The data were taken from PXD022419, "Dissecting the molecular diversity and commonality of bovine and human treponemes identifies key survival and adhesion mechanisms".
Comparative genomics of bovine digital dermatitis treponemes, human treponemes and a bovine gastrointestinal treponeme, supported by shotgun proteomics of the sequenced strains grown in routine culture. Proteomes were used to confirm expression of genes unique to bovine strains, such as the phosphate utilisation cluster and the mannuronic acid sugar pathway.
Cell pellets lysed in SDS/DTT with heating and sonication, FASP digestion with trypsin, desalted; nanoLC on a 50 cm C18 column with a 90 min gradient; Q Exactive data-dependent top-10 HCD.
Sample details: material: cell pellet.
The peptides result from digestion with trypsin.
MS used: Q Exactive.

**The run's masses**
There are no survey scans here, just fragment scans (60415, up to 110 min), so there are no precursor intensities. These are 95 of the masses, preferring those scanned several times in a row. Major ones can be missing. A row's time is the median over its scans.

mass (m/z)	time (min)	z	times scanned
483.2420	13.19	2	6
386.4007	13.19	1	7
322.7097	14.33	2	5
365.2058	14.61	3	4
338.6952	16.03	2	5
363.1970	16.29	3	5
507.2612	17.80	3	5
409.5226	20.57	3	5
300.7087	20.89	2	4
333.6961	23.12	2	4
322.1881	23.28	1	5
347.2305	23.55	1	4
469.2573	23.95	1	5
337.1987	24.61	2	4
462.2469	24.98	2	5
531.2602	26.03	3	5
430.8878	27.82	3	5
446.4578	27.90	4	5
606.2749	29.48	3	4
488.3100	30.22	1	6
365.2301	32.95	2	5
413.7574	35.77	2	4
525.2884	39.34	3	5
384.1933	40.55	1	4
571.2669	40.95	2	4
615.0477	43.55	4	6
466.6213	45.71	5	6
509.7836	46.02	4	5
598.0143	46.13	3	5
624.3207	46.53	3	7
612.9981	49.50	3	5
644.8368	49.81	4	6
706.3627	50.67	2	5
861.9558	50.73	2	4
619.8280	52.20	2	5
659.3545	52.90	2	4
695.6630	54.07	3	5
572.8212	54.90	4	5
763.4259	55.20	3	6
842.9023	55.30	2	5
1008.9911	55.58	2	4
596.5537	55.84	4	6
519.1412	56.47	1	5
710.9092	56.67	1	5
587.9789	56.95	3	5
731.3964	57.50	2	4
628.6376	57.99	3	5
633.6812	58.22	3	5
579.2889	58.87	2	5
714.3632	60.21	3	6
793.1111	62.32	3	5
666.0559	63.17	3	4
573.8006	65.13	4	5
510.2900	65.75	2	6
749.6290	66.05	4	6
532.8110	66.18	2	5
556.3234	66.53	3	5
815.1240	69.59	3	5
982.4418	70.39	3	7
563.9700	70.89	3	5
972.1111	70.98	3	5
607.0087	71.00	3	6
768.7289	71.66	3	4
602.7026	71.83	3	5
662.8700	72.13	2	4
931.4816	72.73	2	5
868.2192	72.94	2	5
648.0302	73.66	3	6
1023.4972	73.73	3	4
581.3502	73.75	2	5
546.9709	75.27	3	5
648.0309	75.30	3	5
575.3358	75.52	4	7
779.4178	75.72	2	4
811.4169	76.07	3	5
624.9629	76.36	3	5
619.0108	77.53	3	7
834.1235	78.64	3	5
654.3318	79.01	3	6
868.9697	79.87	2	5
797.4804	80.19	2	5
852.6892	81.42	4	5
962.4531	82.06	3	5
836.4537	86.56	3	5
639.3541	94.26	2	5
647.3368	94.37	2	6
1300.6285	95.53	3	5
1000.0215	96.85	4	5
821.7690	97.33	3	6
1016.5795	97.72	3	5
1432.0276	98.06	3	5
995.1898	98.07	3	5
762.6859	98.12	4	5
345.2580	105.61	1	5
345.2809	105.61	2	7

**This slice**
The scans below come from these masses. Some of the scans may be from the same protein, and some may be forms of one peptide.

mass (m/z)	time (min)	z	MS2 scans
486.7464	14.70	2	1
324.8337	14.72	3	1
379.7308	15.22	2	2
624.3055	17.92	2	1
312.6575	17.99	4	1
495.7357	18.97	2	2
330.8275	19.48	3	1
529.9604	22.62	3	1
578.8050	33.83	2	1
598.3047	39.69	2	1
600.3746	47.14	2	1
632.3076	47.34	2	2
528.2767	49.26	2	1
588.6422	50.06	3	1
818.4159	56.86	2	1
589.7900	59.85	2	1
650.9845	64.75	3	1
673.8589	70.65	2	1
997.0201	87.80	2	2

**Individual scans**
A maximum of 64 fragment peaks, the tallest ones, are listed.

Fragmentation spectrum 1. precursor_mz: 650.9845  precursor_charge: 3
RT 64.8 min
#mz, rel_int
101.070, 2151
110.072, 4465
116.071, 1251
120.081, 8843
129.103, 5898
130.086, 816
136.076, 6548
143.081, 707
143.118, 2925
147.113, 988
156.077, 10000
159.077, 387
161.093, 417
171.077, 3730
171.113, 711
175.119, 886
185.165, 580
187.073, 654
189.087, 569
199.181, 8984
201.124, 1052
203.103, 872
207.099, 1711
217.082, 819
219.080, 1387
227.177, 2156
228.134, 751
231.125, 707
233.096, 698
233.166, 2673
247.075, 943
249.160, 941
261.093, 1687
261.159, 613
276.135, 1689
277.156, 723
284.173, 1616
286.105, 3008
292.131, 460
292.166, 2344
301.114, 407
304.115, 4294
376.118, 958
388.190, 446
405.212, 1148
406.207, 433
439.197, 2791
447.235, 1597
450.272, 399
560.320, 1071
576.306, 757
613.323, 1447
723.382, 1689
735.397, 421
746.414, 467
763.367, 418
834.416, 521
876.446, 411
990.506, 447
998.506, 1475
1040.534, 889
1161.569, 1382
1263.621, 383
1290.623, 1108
Proposed sequence: ILSTDMEYFQYLYKH
Certainty: confident, 99%
Assigned peaks: 156.077 -> y1 +H, 284.173 -> y2 +K, 447.235 -> y3 +Y, 560.320 -> y4 +L, 723.382 -> y5 +Y, 998.506 -> y7 +FQ, 1161.569 -> y8 +Y, 1290.623 -> y9 +E, 227.177 -> b2 +IL, 834.416 -> y6-NH3, 199.181 -> a2, 161.093 -> internal ST-CO, 171.077 -> internal ST-H2O, 189.087 -> internal ST, 201.124 -> internal LS, 217.082 -> internal TD, 219.080 -> internal DM-CO, 233.096 -> internal ME-CO, 247.075 -> internal DM, 249.160 -> internal YL-CO, 261.093 -> internal ME, 276.135 -> internal FQ, 277.156 -> internal YL, 286.105 -> internal STD-H2O, 292.131 -> internal QY, 292.166 -> internal YK, 304.115 -> internal STD, 376.118 -> internal DME, 405.212 -> internal QYL, 439.197 -> internal YFQ, 101.070 -> Imm-Q, 110.072 -> Imm-H, 120.081 -> Imm-F, 136.076 -> Imm-Y

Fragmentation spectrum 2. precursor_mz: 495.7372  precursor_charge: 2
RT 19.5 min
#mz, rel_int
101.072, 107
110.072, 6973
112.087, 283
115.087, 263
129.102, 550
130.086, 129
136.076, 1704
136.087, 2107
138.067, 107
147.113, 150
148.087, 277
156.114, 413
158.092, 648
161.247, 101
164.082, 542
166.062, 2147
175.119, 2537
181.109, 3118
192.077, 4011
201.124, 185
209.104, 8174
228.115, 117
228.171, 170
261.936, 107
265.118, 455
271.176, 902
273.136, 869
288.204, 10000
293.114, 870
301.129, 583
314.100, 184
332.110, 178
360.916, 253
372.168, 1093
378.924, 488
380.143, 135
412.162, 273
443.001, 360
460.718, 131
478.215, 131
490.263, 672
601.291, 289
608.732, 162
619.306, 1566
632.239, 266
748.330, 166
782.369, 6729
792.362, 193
Proposed sequence: AHYESDLR
Certainty: confident, 99%
Assigned peaks: 175.119 -> y1 +R, 288.204 -> y2 +L, 490.263 -> y4 +SD, 619.306 -> y5 +E, 782.369 -> y6 +Y, 209.104 -> b2 +AH, 372.168 -> b3 +Y, 158.092 -> y1-NH3, 271.176 -> y2-NH3, 601.291 -> y5-H2O, 181.109 -> a2, 265.118 -> internal YE-CO, 273.136 -> internal HY-CO, 293.114 -> internal YE, 301.129 -> internal HY, 314.100 -> internal ESD-H2O, 332.110 -> internal ESD, 380.143 -> internal YES, 110.072 -> Imm-H, 112.087 -> Imm-R-NH3, 136.076 -> Imm-Y

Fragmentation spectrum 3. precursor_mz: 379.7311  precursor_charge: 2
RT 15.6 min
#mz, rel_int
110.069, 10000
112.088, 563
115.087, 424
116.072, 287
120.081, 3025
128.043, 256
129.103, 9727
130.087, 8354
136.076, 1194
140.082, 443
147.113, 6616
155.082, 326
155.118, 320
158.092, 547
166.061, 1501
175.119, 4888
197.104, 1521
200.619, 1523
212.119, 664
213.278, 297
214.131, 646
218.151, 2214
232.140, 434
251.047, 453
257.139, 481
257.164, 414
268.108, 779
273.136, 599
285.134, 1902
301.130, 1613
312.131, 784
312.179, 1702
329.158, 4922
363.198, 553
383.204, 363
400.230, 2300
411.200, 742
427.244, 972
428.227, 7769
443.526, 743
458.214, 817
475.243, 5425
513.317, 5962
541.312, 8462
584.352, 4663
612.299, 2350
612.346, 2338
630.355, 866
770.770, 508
Proposed sequence: GRDVLAK
Certainty: probable, 95%
Assigned peaks: 147.113 -> y1 +K, 218.151 -> y2 +A, 214.131 -> b2 +GR, 329.158 -> b3 +D, 428.227 -> b4 +V, 541.312 -> b5 +L, 612.346 -> b6 +A, 129.103 -> y1-H2O, 130.087 -> y1-NH3, 197.104 -> b2-NH3, 312.131 -> b3-NH3, 411.200 -> b4-NH3, 400.230 -> a4, 513.317 -> a5, 584.352 -> a6, 112.088 -> Imm-R-NH3

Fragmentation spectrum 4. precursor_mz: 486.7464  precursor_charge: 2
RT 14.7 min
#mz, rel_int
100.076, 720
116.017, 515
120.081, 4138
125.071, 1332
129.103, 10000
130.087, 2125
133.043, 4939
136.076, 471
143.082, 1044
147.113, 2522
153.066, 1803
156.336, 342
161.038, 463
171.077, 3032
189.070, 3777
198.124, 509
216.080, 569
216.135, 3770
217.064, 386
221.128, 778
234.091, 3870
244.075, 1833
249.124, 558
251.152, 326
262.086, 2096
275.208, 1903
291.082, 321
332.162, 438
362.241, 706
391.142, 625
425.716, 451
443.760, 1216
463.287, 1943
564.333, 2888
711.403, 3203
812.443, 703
Proposed sequence: C[Carbamidomethyl]TFTTSKK
Certainty: confident, 99%
Assigned peaks: 147.113 -> y1 +K, 275.208 -> y2 +K, 362.241 -> y3 +S, 463.287 -> y4 +T, 564.333 -> y5 +T, 711.403 -> y6 +F, 812.443 -> y7 +T, 262.086 -> b2 +C[Carbamidomethyl]T, 129.103 -> y1-H2O, 130.087 -> y1-NH3, 244.075 -> b2-H2O, 391.142 -> b3-H2O, 133.043 -> a1, 234.091 -> a2, 198.124 -> internal SK-H2O, 216.135 -> internal SK, 221.128 -> internal TF-CO, 249.124 -> internal TF, 120.081 -> Imm-F

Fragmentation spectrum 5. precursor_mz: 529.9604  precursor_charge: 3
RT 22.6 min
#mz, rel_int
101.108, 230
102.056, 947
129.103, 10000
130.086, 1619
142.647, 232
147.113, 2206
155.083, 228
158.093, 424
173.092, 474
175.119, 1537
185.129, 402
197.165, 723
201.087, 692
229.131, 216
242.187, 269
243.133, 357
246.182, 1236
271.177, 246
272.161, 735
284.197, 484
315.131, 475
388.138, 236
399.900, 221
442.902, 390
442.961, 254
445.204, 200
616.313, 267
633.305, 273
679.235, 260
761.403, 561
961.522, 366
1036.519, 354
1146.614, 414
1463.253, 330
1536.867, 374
Proposed sequence: KIAENASIKEEEVK
Certainty: confident, 99%
Assigned peaks: 147.113 -> y1 +K, 246.182 -> y2 +V, 633.305 -> y5 +EEE, 761.403 -> y6 +K, 961.522 -> y8 +SI, 242.187 -> b2 +KI, 129.103 -> y1-H2O, 130.086 -> y1-NH3, 101.108 -> a1, 272.161 -> internal ASI, 315.131 -> internal AEN, 388.138 -> internal EEE, 102.056 -> Imm-E

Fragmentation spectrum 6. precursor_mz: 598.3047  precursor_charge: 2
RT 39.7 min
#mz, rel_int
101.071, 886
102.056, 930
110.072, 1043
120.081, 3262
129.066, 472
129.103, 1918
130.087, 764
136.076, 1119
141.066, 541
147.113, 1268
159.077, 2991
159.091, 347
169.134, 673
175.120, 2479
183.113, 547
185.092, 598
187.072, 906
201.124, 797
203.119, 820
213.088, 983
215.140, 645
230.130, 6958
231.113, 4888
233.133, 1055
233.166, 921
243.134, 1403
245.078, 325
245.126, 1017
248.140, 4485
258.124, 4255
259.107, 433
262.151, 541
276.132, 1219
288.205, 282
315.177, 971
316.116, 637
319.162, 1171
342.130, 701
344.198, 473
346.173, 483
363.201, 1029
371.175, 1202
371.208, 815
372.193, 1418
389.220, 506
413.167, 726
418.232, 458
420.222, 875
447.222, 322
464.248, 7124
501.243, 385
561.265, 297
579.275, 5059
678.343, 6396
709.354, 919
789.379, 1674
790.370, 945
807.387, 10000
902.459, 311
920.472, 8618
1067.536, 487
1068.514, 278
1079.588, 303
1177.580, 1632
Proposed sequence: QFIEVDTTSR
Certainty: confident, 99%
Assigned peaks: 175.120 -> y1 +R, 262.151 -> y2 +S, 363.201 -> y3 +T, 464.248 -> y4 +T, 579.275 -> y5 +D, 678.343 -> y6 +V, 807.387 -> y7 +E, 920.472 -> y8 +I, 1067.536 -> y9 +F, 276.132 -> b2 +QF, 389.220 -> b3 +I, 245.126 -> y2-NH3, 346.173 -> y3-NH3, 447.222 -> y4-NH3, 561.265 -> y5-H2O, 789.379 -> y7-H2O, 902.459 -> y8-H2O, 258.124 -> b2-H2O, 259.107 -> b2-NH3, 371.208 -> b3-H2O, 372.193 -> b3-NH3, 101.071 -> a1, 248.140 -> a2, 215.140 -> internal IE-CO, 243.134 -> internal IE, 102.056 -> Imm-E, 120.081 -> Imm-F

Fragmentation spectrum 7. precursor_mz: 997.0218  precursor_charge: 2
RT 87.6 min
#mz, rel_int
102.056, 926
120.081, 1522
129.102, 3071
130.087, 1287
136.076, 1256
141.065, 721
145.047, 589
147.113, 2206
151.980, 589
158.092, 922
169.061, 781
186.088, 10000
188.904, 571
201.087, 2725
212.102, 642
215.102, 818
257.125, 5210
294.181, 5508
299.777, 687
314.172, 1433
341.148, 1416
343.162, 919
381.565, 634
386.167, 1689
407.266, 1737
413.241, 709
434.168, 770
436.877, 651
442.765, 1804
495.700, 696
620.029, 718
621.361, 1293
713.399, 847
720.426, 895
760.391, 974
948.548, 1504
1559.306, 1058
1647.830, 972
Proposed sequence: ANAELNDFGIEVVDVIFK
Certainty: confident, 99%
Assigned peaks: 147.113 -> y1 +K, 294.181 -> y2 +F, 407.266 -> y3 +I, 621.361 -> y5 +DV, 720.426 -> y6 +V, 948.548 -> y8 +EV, 186.088 -> b2 +AN, 257.125 -> b3 +A, 386.167 -> b4 +E, 129.102 -> y1-H2O, 130.087 -> y1-NH3, 169.061 -> b2-NH3, 158.092 -> a2, 201.087 -> internal AE, 215.102 -> internal VD, 314.172 -> internal AEL, 343.162 -> internal LND, 413.241 -> internal VVDV, 434.168 -> internal NDFG, 102.056 -> Imm-E, 120.081 -> Imm-F

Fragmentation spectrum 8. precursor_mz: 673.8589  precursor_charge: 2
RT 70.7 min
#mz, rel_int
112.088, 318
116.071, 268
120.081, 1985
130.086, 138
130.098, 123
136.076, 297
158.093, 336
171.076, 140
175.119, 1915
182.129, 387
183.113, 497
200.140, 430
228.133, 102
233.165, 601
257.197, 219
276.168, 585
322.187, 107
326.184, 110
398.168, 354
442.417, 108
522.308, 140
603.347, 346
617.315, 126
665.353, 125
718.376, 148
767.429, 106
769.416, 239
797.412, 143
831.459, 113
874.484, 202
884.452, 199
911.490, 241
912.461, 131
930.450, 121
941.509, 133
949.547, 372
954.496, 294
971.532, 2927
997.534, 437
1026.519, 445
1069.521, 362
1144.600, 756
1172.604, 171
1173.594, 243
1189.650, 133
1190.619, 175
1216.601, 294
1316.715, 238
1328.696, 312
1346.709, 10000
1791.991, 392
Proposed sequence: NLKNSPLEEFR
Certainty: unlikely, 25%
Assigned peaks: 175.119 -> y1 +R, 322.187 -> y2 +F, 228.133 -> b2 +NL, 767.429 -> b7, 1172.604 -> b10 +EEF, 158.093 -> y1-NH3, 200.140 -> a2, 1144.600 -> a10, 665.353 -> prec-NH3^2, 1346.709 -> prec, 112.088 -> Imm-R-NH3, 120.081 -> Imm-F

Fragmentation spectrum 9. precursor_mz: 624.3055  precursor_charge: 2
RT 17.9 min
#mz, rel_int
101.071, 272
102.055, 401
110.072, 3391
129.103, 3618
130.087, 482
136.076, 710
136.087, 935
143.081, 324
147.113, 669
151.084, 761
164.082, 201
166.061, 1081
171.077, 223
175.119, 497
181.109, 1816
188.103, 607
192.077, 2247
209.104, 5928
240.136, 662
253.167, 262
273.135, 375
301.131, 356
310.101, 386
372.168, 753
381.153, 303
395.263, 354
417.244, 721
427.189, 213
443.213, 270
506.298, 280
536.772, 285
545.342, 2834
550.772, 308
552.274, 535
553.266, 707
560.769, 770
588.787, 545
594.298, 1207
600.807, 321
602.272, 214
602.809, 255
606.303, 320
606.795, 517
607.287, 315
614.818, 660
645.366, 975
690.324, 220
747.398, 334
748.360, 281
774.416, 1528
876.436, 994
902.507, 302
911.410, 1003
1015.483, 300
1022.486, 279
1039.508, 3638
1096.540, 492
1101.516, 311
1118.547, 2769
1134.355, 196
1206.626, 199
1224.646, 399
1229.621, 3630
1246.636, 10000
Relative to scan 2, this peptide measures about 257.14 Da heavier. Shared peaks include scan 2's b2 and b3. Moved by the same mass: that scan's y2 to 545.342 (y4 here), y4 to 747.398 (y6 here), y5 to 876.436 (y7 here), y6 to 1039.508 (y8 here).
Proposed sequence: AHYESDLREK
Certainty: confident, 99%
Assigned peaks: 147.113 -> y1 +K, 545.342 -> y4 +LRE, 747.398 -> y6 +SD, 876.436 -> y7 +E, 1039.508 -> y8 +Y, 588.787 -> y9^2 +H, 209.104 -> b2 +AH, 372.168 -> b3 +Y, 1101.516 -> b9, 129.103 -> y1-H2O, 130.087 -> y1-NH3, 1022.486 -> y8-NH3, 181.109 -> a2, 102.055 -> Imm-E, 110.072 -> Imm-H, 136.076 -> Imm-Y

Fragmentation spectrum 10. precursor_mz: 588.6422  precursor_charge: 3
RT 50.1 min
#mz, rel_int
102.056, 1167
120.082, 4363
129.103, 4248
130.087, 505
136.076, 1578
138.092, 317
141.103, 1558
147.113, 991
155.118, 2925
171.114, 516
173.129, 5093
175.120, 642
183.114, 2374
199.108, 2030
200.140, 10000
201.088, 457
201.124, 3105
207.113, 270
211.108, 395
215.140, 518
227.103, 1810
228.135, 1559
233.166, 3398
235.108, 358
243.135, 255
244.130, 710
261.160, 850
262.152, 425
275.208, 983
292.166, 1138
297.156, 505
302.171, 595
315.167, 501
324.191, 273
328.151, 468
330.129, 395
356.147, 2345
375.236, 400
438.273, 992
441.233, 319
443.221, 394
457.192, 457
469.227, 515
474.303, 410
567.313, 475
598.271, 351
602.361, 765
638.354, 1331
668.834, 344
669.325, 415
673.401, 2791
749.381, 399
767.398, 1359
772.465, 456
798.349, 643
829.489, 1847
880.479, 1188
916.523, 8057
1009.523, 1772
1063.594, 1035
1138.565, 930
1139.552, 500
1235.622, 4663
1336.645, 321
Proposed sequence: NISITPEEIEAEYKK
Certainty: confident, 99%
Assigned peaks: 147.113 -> y1 +K, 275.208 -> y2 +K, 438.273 -> y3 +Y, 567.313 -> y4 +E, 638.354 -> y5 +A, 767.398 -> y6 +E, 880.479 -> y7 +I, 1009.523 -> y8 +E, 1138.565 -> y9 +E, 1235.622 -> y10 +P, 668.834 -> y11^2 +T, 228.135 -> b2 +NI, 315.167 -> b3 +S, 129.103 -> y1-H2O, 130.087 -> y1-NH3, 749.381 -> y6-H2O, 211.108 -> b2-NH3, 297.156 -> b3-H2O, 200.140 -> a2, 302.171 -> internal SIT, 328.151 -> internal TPE, 330.129 -> internal EAE, 356.147 -> internal PEE, 441.233 -> internal ITPE, 457.192 -> internal TPEE, 469.227 -> internal PEEI, 598.271 -> internal PEEIE, 102.056 -> Imm-E, 136.076 -> Imm-Y
Probably mixed in: IFSGVAQVISR [z=2] - 175.120 -> y1, 261.160 -> b2, 262.152 -> y2, 375.236 -> y3, 474.303 -> y4, 602.361 -> y5, 673.401 -> y6, 772.465 -> y7, 829.489 -> y8, 916.523 -> y9, 1063.594 -> y10

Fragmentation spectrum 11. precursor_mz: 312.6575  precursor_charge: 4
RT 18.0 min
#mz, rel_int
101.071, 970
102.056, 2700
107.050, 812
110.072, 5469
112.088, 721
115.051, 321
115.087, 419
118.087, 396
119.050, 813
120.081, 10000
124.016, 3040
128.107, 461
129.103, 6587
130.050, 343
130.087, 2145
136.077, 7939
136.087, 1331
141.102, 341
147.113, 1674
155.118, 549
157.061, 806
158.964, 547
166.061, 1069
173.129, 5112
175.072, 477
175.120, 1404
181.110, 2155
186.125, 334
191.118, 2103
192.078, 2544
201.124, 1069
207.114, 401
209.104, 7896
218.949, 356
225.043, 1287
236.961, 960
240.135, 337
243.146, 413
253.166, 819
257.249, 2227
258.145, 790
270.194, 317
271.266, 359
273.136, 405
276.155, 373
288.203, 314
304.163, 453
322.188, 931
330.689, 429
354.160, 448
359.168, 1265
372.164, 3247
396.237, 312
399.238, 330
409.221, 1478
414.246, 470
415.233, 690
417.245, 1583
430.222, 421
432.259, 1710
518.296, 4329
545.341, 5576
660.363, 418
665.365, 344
Same neutral mass as scan 9, at another charge and at about the same time. Shared peaks include scan 9's b2, b3, y1 and y4.
Proposed sequence: AHYESDLREK
Certainty: confident, 99%
Assigned peaks: 147.113 -> y1 +K, 276.155 -> y2 +E, 432.259 -> y3 +R, 545.341 -> y4 +L, 660.363 -> y5 +D, 330.689 -> y5^2, 209.104 -> b2 +AH, 372.164 -> b3 +Y, 129.103 -> y1-H2O, 130.087 -> y1-NH3, 258.145 -> y2-H2O, 414.246 -> y3-H2O, 415.233 -> y3-NH3, 354.160 -> b3-H2O, 181.110 -> a2, 399.238 -> internal LRE, 102.056 -> Imm-E, 110.072 -> Imm-H, 112.088 -> Imm-R-NH3, 136.077 -> Imm-Y

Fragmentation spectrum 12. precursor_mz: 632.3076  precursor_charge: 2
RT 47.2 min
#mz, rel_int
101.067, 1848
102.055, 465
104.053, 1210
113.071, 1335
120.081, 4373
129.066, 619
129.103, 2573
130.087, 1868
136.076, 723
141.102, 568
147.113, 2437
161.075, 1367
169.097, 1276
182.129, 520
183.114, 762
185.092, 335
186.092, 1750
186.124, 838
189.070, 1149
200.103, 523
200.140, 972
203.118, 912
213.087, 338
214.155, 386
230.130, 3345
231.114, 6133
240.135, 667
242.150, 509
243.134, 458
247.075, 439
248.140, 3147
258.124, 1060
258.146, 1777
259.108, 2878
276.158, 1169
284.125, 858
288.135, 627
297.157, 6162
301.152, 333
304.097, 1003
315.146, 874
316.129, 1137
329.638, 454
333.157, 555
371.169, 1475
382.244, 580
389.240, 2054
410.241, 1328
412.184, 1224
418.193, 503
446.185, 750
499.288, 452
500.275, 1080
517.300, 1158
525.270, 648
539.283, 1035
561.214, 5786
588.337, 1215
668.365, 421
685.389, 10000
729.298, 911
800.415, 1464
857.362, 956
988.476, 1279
Proposed sequence: QFGMDPAQLEK
Certainty: confident, 99%
Assigned peaks: 147.113 -> y1 +K, 276.158 -> y2 +E, 389.240 -> y3 +L, 517.300 -> y4 +Q, 588.337 -> y5 +A, 685.389 -> y6 +P, 800.415 -> y7 +D, 988.476 -> y9 +GM, 333.157 -> b3 +QFG, 129.103 -> y1-H2O, 130.087 -> y1-NH3, 258.146 -> y2-H2O, 499.288 -> y4-H2O, 500.275 -> y4-NH3, 668.365 -> y6-NH3, 258.124 -> b2-H2O, 259.108 -> b2-NH3, 315.146 -> b3-H2O, 316.129 -> b3-NH3, 446.185 -> b4-H2O, 561.214 -> b5-H2O, 729.298 -> b7-H2O, 857.362 -> b8-H2O, 248.140 -> a2, 141.102 -> internal PA-CO, 161.075 -> internal GM-CO, 169.097 -> internal PA, 185.092 -> internal DP-CO, 189.070 -> internal GM, 200.103 -> internal AQ, 213.087 -> internal DP, 214.155 -> internal QL-CO, 242.150 -> internal QL, 243.134 -> internal LE, 247.075 -> internal MD, 284.125 -> internal DPA, 297.157 -> internal PAQ, 304.097 -> internal GMD, 410.241 -> internal PAQL, 412.184 -> internal DPAQ, 539.283 -> internal PAQLE, 102.055 -> Imm-E, 104.053 -> Imm-M, 120.081 -> Imm-F

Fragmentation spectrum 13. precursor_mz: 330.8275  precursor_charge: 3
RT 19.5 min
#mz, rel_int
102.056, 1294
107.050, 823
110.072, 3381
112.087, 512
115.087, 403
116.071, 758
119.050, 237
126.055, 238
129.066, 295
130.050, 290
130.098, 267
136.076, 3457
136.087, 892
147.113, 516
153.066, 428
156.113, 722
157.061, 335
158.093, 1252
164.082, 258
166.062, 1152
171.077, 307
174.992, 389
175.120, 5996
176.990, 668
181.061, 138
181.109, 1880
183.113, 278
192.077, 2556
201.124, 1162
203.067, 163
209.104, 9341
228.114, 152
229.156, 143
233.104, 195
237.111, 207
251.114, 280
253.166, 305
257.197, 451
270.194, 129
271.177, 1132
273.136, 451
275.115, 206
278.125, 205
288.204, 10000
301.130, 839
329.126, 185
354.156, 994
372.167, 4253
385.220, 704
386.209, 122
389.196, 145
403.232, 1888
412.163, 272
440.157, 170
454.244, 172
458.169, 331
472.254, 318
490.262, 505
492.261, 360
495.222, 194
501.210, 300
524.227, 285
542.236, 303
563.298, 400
The same neutral mass as scan 2, at another charge and at about the same time. Recurring here: scan 2's b2, b3, y1, y2 and y4.
Proposed sequence: AHYESDLR
Certainty: confident, 99%
Assigned peaks: 175.120 -> y1 +R, 288.204 -> y2 +L, 403.232 -> y3 +D, 490.262 -> y4 +S, 209.104 -> b2 +AH, 372.167 -> b3 +Y, 501.210 -> b4 +E, 158.093 -> y1-NH3, 270.194 -> y2-H2O, 271.177 -> y2-NH3, 385.220 -> y3-H2O, 472.254 -> y4-H2O, 354.156 -> b3-H2O, 181.109 -> a2, 203.067 -> internal SD, 273.136 -> internal HY-CO, 301.130 -> internal HY, 102.056 -> Imm-E, 110.072 -> Imm-H, 112.087 -> Imm-R-NH3, 136.076 -> Imm-Y

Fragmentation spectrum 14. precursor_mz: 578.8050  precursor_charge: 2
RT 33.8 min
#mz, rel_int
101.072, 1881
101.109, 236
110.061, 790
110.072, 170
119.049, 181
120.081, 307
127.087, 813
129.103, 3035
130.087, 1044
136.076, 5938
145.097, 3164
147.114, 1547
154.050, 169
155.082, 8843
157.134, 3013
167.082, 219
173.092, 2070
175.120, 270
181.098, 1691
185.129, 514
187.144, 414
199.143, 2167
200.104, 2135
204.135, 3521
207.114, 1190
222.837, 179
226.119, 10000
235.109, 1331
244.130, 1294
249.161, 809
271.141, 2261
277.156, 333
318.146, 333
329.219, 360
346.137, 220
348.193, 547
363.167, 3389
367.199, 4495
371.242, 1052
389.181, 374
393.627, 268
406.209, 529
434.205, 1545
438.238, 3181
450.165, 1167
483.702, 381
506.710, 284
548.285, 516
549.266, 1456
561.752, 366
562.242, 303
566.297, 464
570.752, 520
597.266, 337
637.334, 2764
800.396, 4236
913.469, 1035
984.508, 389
Proposed sequence: ATAIYAQAYGK
Certainty: confident, 99%
Assigned peaks: 147.114 -> y1 +K, 204.135 -> y2 +G, 367.199 -> y3 +Y, 438.238 -> y4 +A, 566.297 -> y5 +Q, 637.334 -> y6 +A, 800.396 -> y7 +Y, 913.469 -> y8 +I, 984.508 -> y9 +A, 173.092 -> b2 +AT, 244.130 -> b3 +A, 129.103 -> y1-H2O, 130.087 -> y1-NH3, 549.266 -> y5-NH3, 155.082 -> b2-H2O, 226.119 -> b3-H2O, 145.097 -> a2, 157.134 -> internal AI-CO, 185.129 -> internal AI, 200.104 -> internal AQ, 207.114 -> internal YA-CO, 235.109 -> internal YA, 249.161 -> internal IY-CO, 271.141 -> internal AQA, 277.156 -> internal IY, 348.193 -> internal AIY, 363.167 -> internal YAQ, 434.205 -> internal YAQA, 101.072 -> Imm-Q, 101.109 -> Imm-K, 136.076 -> Imm-Y

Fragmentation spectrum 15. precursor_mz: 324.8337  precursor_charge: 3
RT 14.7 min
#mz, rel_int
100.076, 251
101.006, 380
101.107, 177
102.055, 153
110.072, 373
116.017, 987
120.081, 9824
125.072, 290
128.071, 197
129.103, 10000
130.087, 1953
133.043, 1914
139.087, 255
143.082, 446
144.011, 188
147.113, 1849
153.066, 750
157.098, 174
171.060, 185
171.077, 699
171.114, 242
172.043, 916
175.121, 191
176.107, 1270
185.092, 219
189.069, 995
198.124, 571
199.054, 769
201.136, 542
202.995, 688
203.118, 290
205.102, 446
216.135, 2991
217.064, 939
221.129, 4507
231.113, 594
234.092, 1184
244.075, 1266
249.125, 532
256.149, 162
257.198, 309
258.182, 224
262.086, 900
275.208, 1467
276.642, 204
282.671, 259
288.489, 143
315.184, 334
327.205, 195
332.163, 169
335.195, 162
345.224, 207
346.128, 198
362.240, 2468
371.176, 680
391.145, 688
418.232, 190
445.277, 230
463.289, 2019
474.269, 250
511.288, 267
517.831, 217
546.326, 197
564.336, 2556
Same neutral mass as scan 4, at another charge and at about the same time. Shared peaks include scan 4's b2, y1, y2, y3, y4 and y5.
Proposed sequence: C[Carbamidomethyl]TFTTSKK
Certainty: confident, 99%
Assigned peaks: 147.113 -> y1 +K, 275.208 -> y2 +K, 362.240 -> y3 +S, 463.289 -> y4 +T, 564.336 -> y5 +T, 282.671 -> y5^2, 262.086 -> b2 +C[Carbamidomethyl]T, 129.103 -> y1-H2O, 130.087 -> y1-NH3, 257.198 -> y2-H2O, 258.182 -> y2-NH3, 445.277 -> y4-H2O, 546.326 -> y5-H2O, 244.075 -> b2-H2O, 391.145 -> b3-H2O, 133.043 -> a1, 234.092 -> a2, 198.124 -> internal SK-H2O, 216.135 -> internal SK, 221.129 -> internal TF-CO, 231.113 -> internal TF-H2O, 249.125 -> internal TF, 418.232 -> internal TTSK, 101.107 -> Imm-K, 120.081 -> Imm-F

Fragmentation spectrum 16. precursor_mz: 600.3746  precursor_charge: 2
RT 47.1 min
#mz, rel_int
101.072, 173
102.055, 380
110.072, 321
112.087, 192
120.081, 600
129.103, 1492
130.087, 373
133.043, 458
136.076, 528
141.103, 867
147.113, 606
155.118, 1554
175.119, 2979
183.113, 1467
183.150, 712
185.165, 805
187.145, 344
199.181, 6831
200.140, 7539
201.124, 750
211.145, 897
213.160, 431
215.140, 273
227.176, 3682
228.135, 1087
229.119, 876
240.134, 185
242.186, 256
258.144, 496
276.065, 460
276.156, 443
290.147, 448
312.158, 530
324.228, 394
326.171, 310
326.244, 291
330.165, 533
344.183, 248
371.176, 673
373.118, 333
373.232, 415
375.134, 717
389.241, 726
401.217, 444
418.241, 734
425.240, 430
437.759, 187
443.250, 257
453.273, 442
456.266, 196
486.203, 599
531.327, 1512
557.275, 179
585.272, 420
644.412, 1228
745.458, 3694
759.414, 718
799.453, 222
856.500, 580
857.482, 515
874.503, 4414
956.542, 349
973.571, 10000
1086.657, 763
Proposed sequence: IIVETLLKDR
Certainty: confident, 99%
Assigned peaks: 175.119 -> y1 +R, 290.147 -> y2 +D, 418.241 -> y3 +K, 531.327 -> y4 +L, 644.412 -> y5 +L, 745.458 -> y6 +T, 373.232 -> y6^2, 874.503 -> y7 +E, 437.759 -> y7^2, 973.571 -> y8 +V, 1086.657 -> y9 +I, 227.176 -> b2 +II, 326.244 -> b3 +V, 401.217 -> y3-NH3, 857.482 -> y7-NH3, 956.542 -> y8-NH3, 199.181 -> a2, 185.165 -> internal IV-CO, 187.145 -> internal TL-CO, 201.124 -> internal VE-CO, 213.160 -> internal IV, 215.140 -> internal TL, 229.119 -> internal VE, 242.186 -> internal LK, 312.158 -> internal VET-H2O, 326.171 -> internal ETL-H2O, 330.165 -> internal VET, 344.183 -> internal ETL, 443.250 -> internal IVET, 102.055 -> Imm-E, 112.087 -> Imm-R-NH3

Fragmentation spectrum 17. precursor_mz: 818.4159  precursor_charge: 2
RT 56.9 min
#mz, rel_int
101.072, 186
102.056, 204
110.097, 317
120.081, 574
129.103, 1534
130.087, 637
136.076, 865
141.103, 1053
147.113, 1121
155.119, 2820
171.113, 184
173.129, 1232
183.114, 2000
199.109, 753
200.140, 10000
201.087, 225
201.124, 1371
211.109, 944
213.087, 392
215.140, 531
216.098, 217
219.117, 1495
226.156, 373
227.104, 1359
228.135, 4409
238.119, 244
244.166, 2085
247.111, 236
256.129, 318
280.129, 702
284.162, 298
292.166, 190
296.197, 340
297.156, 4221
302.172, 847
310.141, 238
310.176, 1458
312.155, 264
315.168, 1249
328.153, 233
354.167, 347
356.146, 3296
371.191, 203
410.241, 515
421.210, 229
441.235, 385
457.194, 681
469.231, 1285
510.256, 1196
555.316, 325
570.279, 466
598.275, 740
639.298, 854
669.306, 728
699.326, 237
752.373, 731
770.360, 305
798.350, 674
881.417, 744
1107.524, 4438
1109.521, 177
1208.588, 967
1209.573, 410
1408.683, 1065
Compared with scan 10, this peptide measures about 128.09 Da lighter. Shared peaks include that scan's b2, b3 and y1. Shifted by that mass: that scan's y5 to 510.256 (y4 here), y6 to 639.298 (y5 here), y8 to 881.417 (y7 here), y10 to 1107.524 (y9 here).
Proposed sequence: NISITPEEIEAEYK
Certainty: confident, 99%
Assigned peaks: 147.113 -> y1 +K, 310.176 -> y2 +Y, 510.256 -> y4 +AE, 639.298 -> y5 +E, 752.373 -> y6 +I, 881.417 -> y7 +E, 1107.524 -> y9 +PE, 1408.683 -> y12 +SIT, 228.135 -> b2 +NI, 315.168 -> b3 +S, 129.103 -> y1-H2O, 130.087 -> y1-NH3, 292.166 -> y2-H2O, 421.210 -> y3-H2O, 211.109 -> b2-NH3, 297.156 -> b3-H2O, 410.241 -> b4-H2O, 200.140 -> a2, 171.113 -> internal TP-CO, 173.129 -> internal IS-CO, 183.114 -> internal IS-H2O, 199.109 -> internal TP, 201.087 -> internal EA, 201.124 -> internal IS, 215.140 -> internal IT, 227.104 -> internal PE, 284.162 -> internal SIT-H2O, 302.172 -> internal SIT, 310.141 -> internal TPE-H2O, 328.153 -> internal TPE, 356.146 -> internal PEE, 441.235 -> internal ITPE, 457.194 -> internal TPEE, 469.231 -> internal PEEI, 598.275 -> internal PEEIE, 669.306 -> internal PEEIEA, 102.056 -> Imm-E, 136.076 -> Imm-Y

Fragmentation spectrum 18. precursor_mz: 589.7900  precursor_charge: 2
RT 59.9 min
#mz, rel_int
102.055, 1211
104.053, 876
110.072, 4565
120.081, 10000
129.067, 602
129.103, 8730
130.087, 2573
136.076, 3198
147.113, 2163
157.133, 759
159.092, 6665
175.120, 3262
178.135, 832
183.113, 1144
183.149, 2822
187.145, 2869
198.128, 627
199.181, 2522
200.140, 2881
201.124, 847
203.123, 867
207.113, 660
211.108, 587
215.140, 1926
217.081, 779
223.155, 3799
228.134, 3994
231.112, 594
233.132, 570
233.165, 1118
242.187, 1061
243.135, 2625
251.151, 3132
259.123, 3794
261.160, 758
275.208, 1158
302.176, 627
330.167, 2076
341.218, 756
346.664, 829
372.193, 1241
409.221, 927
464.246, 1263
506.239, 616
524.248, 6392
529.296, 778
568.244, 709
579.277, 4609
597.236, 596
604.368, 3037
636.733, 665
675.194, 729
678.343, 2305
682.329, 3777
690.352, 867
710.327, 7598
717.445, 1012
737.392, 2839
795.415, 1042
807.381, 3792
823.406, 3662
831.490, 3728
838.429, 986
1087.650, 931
Relative to scan 6, this peptide measures about 17.03 Da lighter. Shared peaks include scan 6's y1, y4, y5, y6 and y7. Shifted by that mass: scan 6's b3 to 372.193.
Proposed sequence: [Gln->pyro-Glu]-QFIEVDTTSR
Certainty: confident, 99%
Assigned peaks: 175.120 -> y1 +R, 464.246 -> y4 +TTS, 579.277 -> y5 +D, 678.343 -> y6 +V, 807.381 -> y7 +E, 372.193 -> b3 +[Gln->pyro-Glu]-QFI, 231.112 -> a2, 102.055 -> Imm-E, 120.081 -> Imm-F
Probably mixed in: HIGTDWILNLSELKK [z=3] - 147.113 -> y1, 251.151 -> b2, 275.208 -> y2, 409.221 -> b4, 524.248 -> b5, 604.368 -> y5, 710.327 -> b6, 831.490 -> y7

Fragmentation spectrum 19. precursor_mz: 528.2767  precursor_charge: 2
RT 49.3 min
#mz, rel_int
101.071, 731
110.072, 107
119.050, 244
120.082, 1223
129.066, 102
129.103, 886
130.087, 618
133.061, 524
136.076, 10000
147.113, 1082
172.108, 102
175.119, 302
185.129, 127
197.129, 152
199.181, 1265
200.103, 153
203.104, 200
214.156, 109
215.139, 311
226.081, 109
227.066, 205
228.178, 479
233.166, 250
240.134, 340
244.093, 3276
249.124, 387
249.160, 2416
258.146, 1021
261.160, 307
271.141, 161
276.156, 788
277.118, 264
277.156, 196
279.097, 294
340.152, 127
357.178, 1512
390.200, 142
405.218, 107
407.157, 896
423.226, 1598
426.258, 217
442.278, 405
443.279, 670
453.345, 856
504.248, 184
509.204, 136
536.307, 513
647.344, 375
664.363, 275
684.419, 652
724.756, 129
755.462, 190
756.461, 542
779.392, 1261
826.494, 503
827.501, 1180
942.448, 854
Proposed sequence: LYDQLFEK
Certainty: confident, 99%
Assigned peaks: 147.113 -> y1 +K, 276.156 -> y2 +E, 423.226 -> y3 +F, 536.307 -> y4 +L, 664.363 -> y5 +Q, 779.392 -> y6 +D, 390.200 -> y6^2, 942.448 -> y7 +Y, 277.156 -> b2 +LY, 129.103 -> y1-H2O, 130.087 -> y1-NH3, 258.146 -> y2-H2O, 405.218 -> y3-H2O, 647.344 -> y5-NH3, 249.160 -> a2, 233.166 -> internal LF-CO, 244.093 -> internal DQ, 249.124 -> internal FE-CO, 261.160 -> internal LF, 277.118 -> internal FE, 279.097 -> internal YD, 357.178 -> internal DQL, 407.157 -> internal YDQ, 504.248 -> internal DQLF, 101.071 -> Imm-Q, 120.082 -> Imm-F, 136.076 -> Imm-Y

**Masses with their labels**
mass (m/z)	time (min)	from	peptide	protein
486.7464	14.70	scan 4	C[Carbamidomethyl]TFTTSKK	tig
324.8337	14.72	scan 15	C[Carbamidomethyl]TFTTSKK	tig
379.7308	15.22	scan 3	GRDVLAK	hflC
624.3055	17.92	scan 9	AHYESDLREK	tig
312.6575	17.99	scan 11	AHYESDLREK	tig
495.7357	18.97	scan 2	AHYESDLR	tig
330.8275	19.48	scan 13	AHYESDLR	tig
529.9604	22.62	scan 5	KIAENASIKEEEVK	tig
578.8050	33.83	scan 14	ATAIYAQAYGK	hflC
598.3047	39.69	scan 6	QFIEVDTTSR	hflC
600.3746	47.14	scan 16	IIVETLLKDR	tig
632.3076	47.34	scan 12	QFGMDPAQLEK	tig
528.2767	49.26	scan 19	LYDQLFEK	tig
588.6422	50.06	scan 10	NISITPEEIEAEYKK	tig
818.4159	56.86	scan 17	NISITPEEIEAEYK	tig
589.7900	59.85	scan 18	[Gln->pyro-Glu]-QFIEVDTTSR	hflC
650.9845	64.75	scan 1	ILSTDMEYFQYLYKH	hflC
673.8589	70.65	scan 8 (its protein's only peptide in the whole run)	NLKNSPLEEFR (only a guess)	Lipoprotein (S5ZMW3), if the peptide is right (rests on one peptide)
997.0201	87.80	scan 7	ANAELNDFGIEVVDVIFK	hflC

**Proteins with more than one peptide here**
- Scans 1, 3, 6, 7, 14 and 18: 5 peptides of Protein HflC (hflC, A0AAE6M656, Treponema phagedenis). These scans cover residues 99-108, 192-198, 204-221, 289-299 and 323-337 of its 337 residues.
- Scans 2, 4, 5, 9, 10, 11, 12, 13, 15, 16, 17 and 19: 9 peptides of Trigger factor (tig, A0AAE6M8H5, Treponema phagedenis). These scans cover residues 337-347, 375-422 and 434-449 of its 463 residues.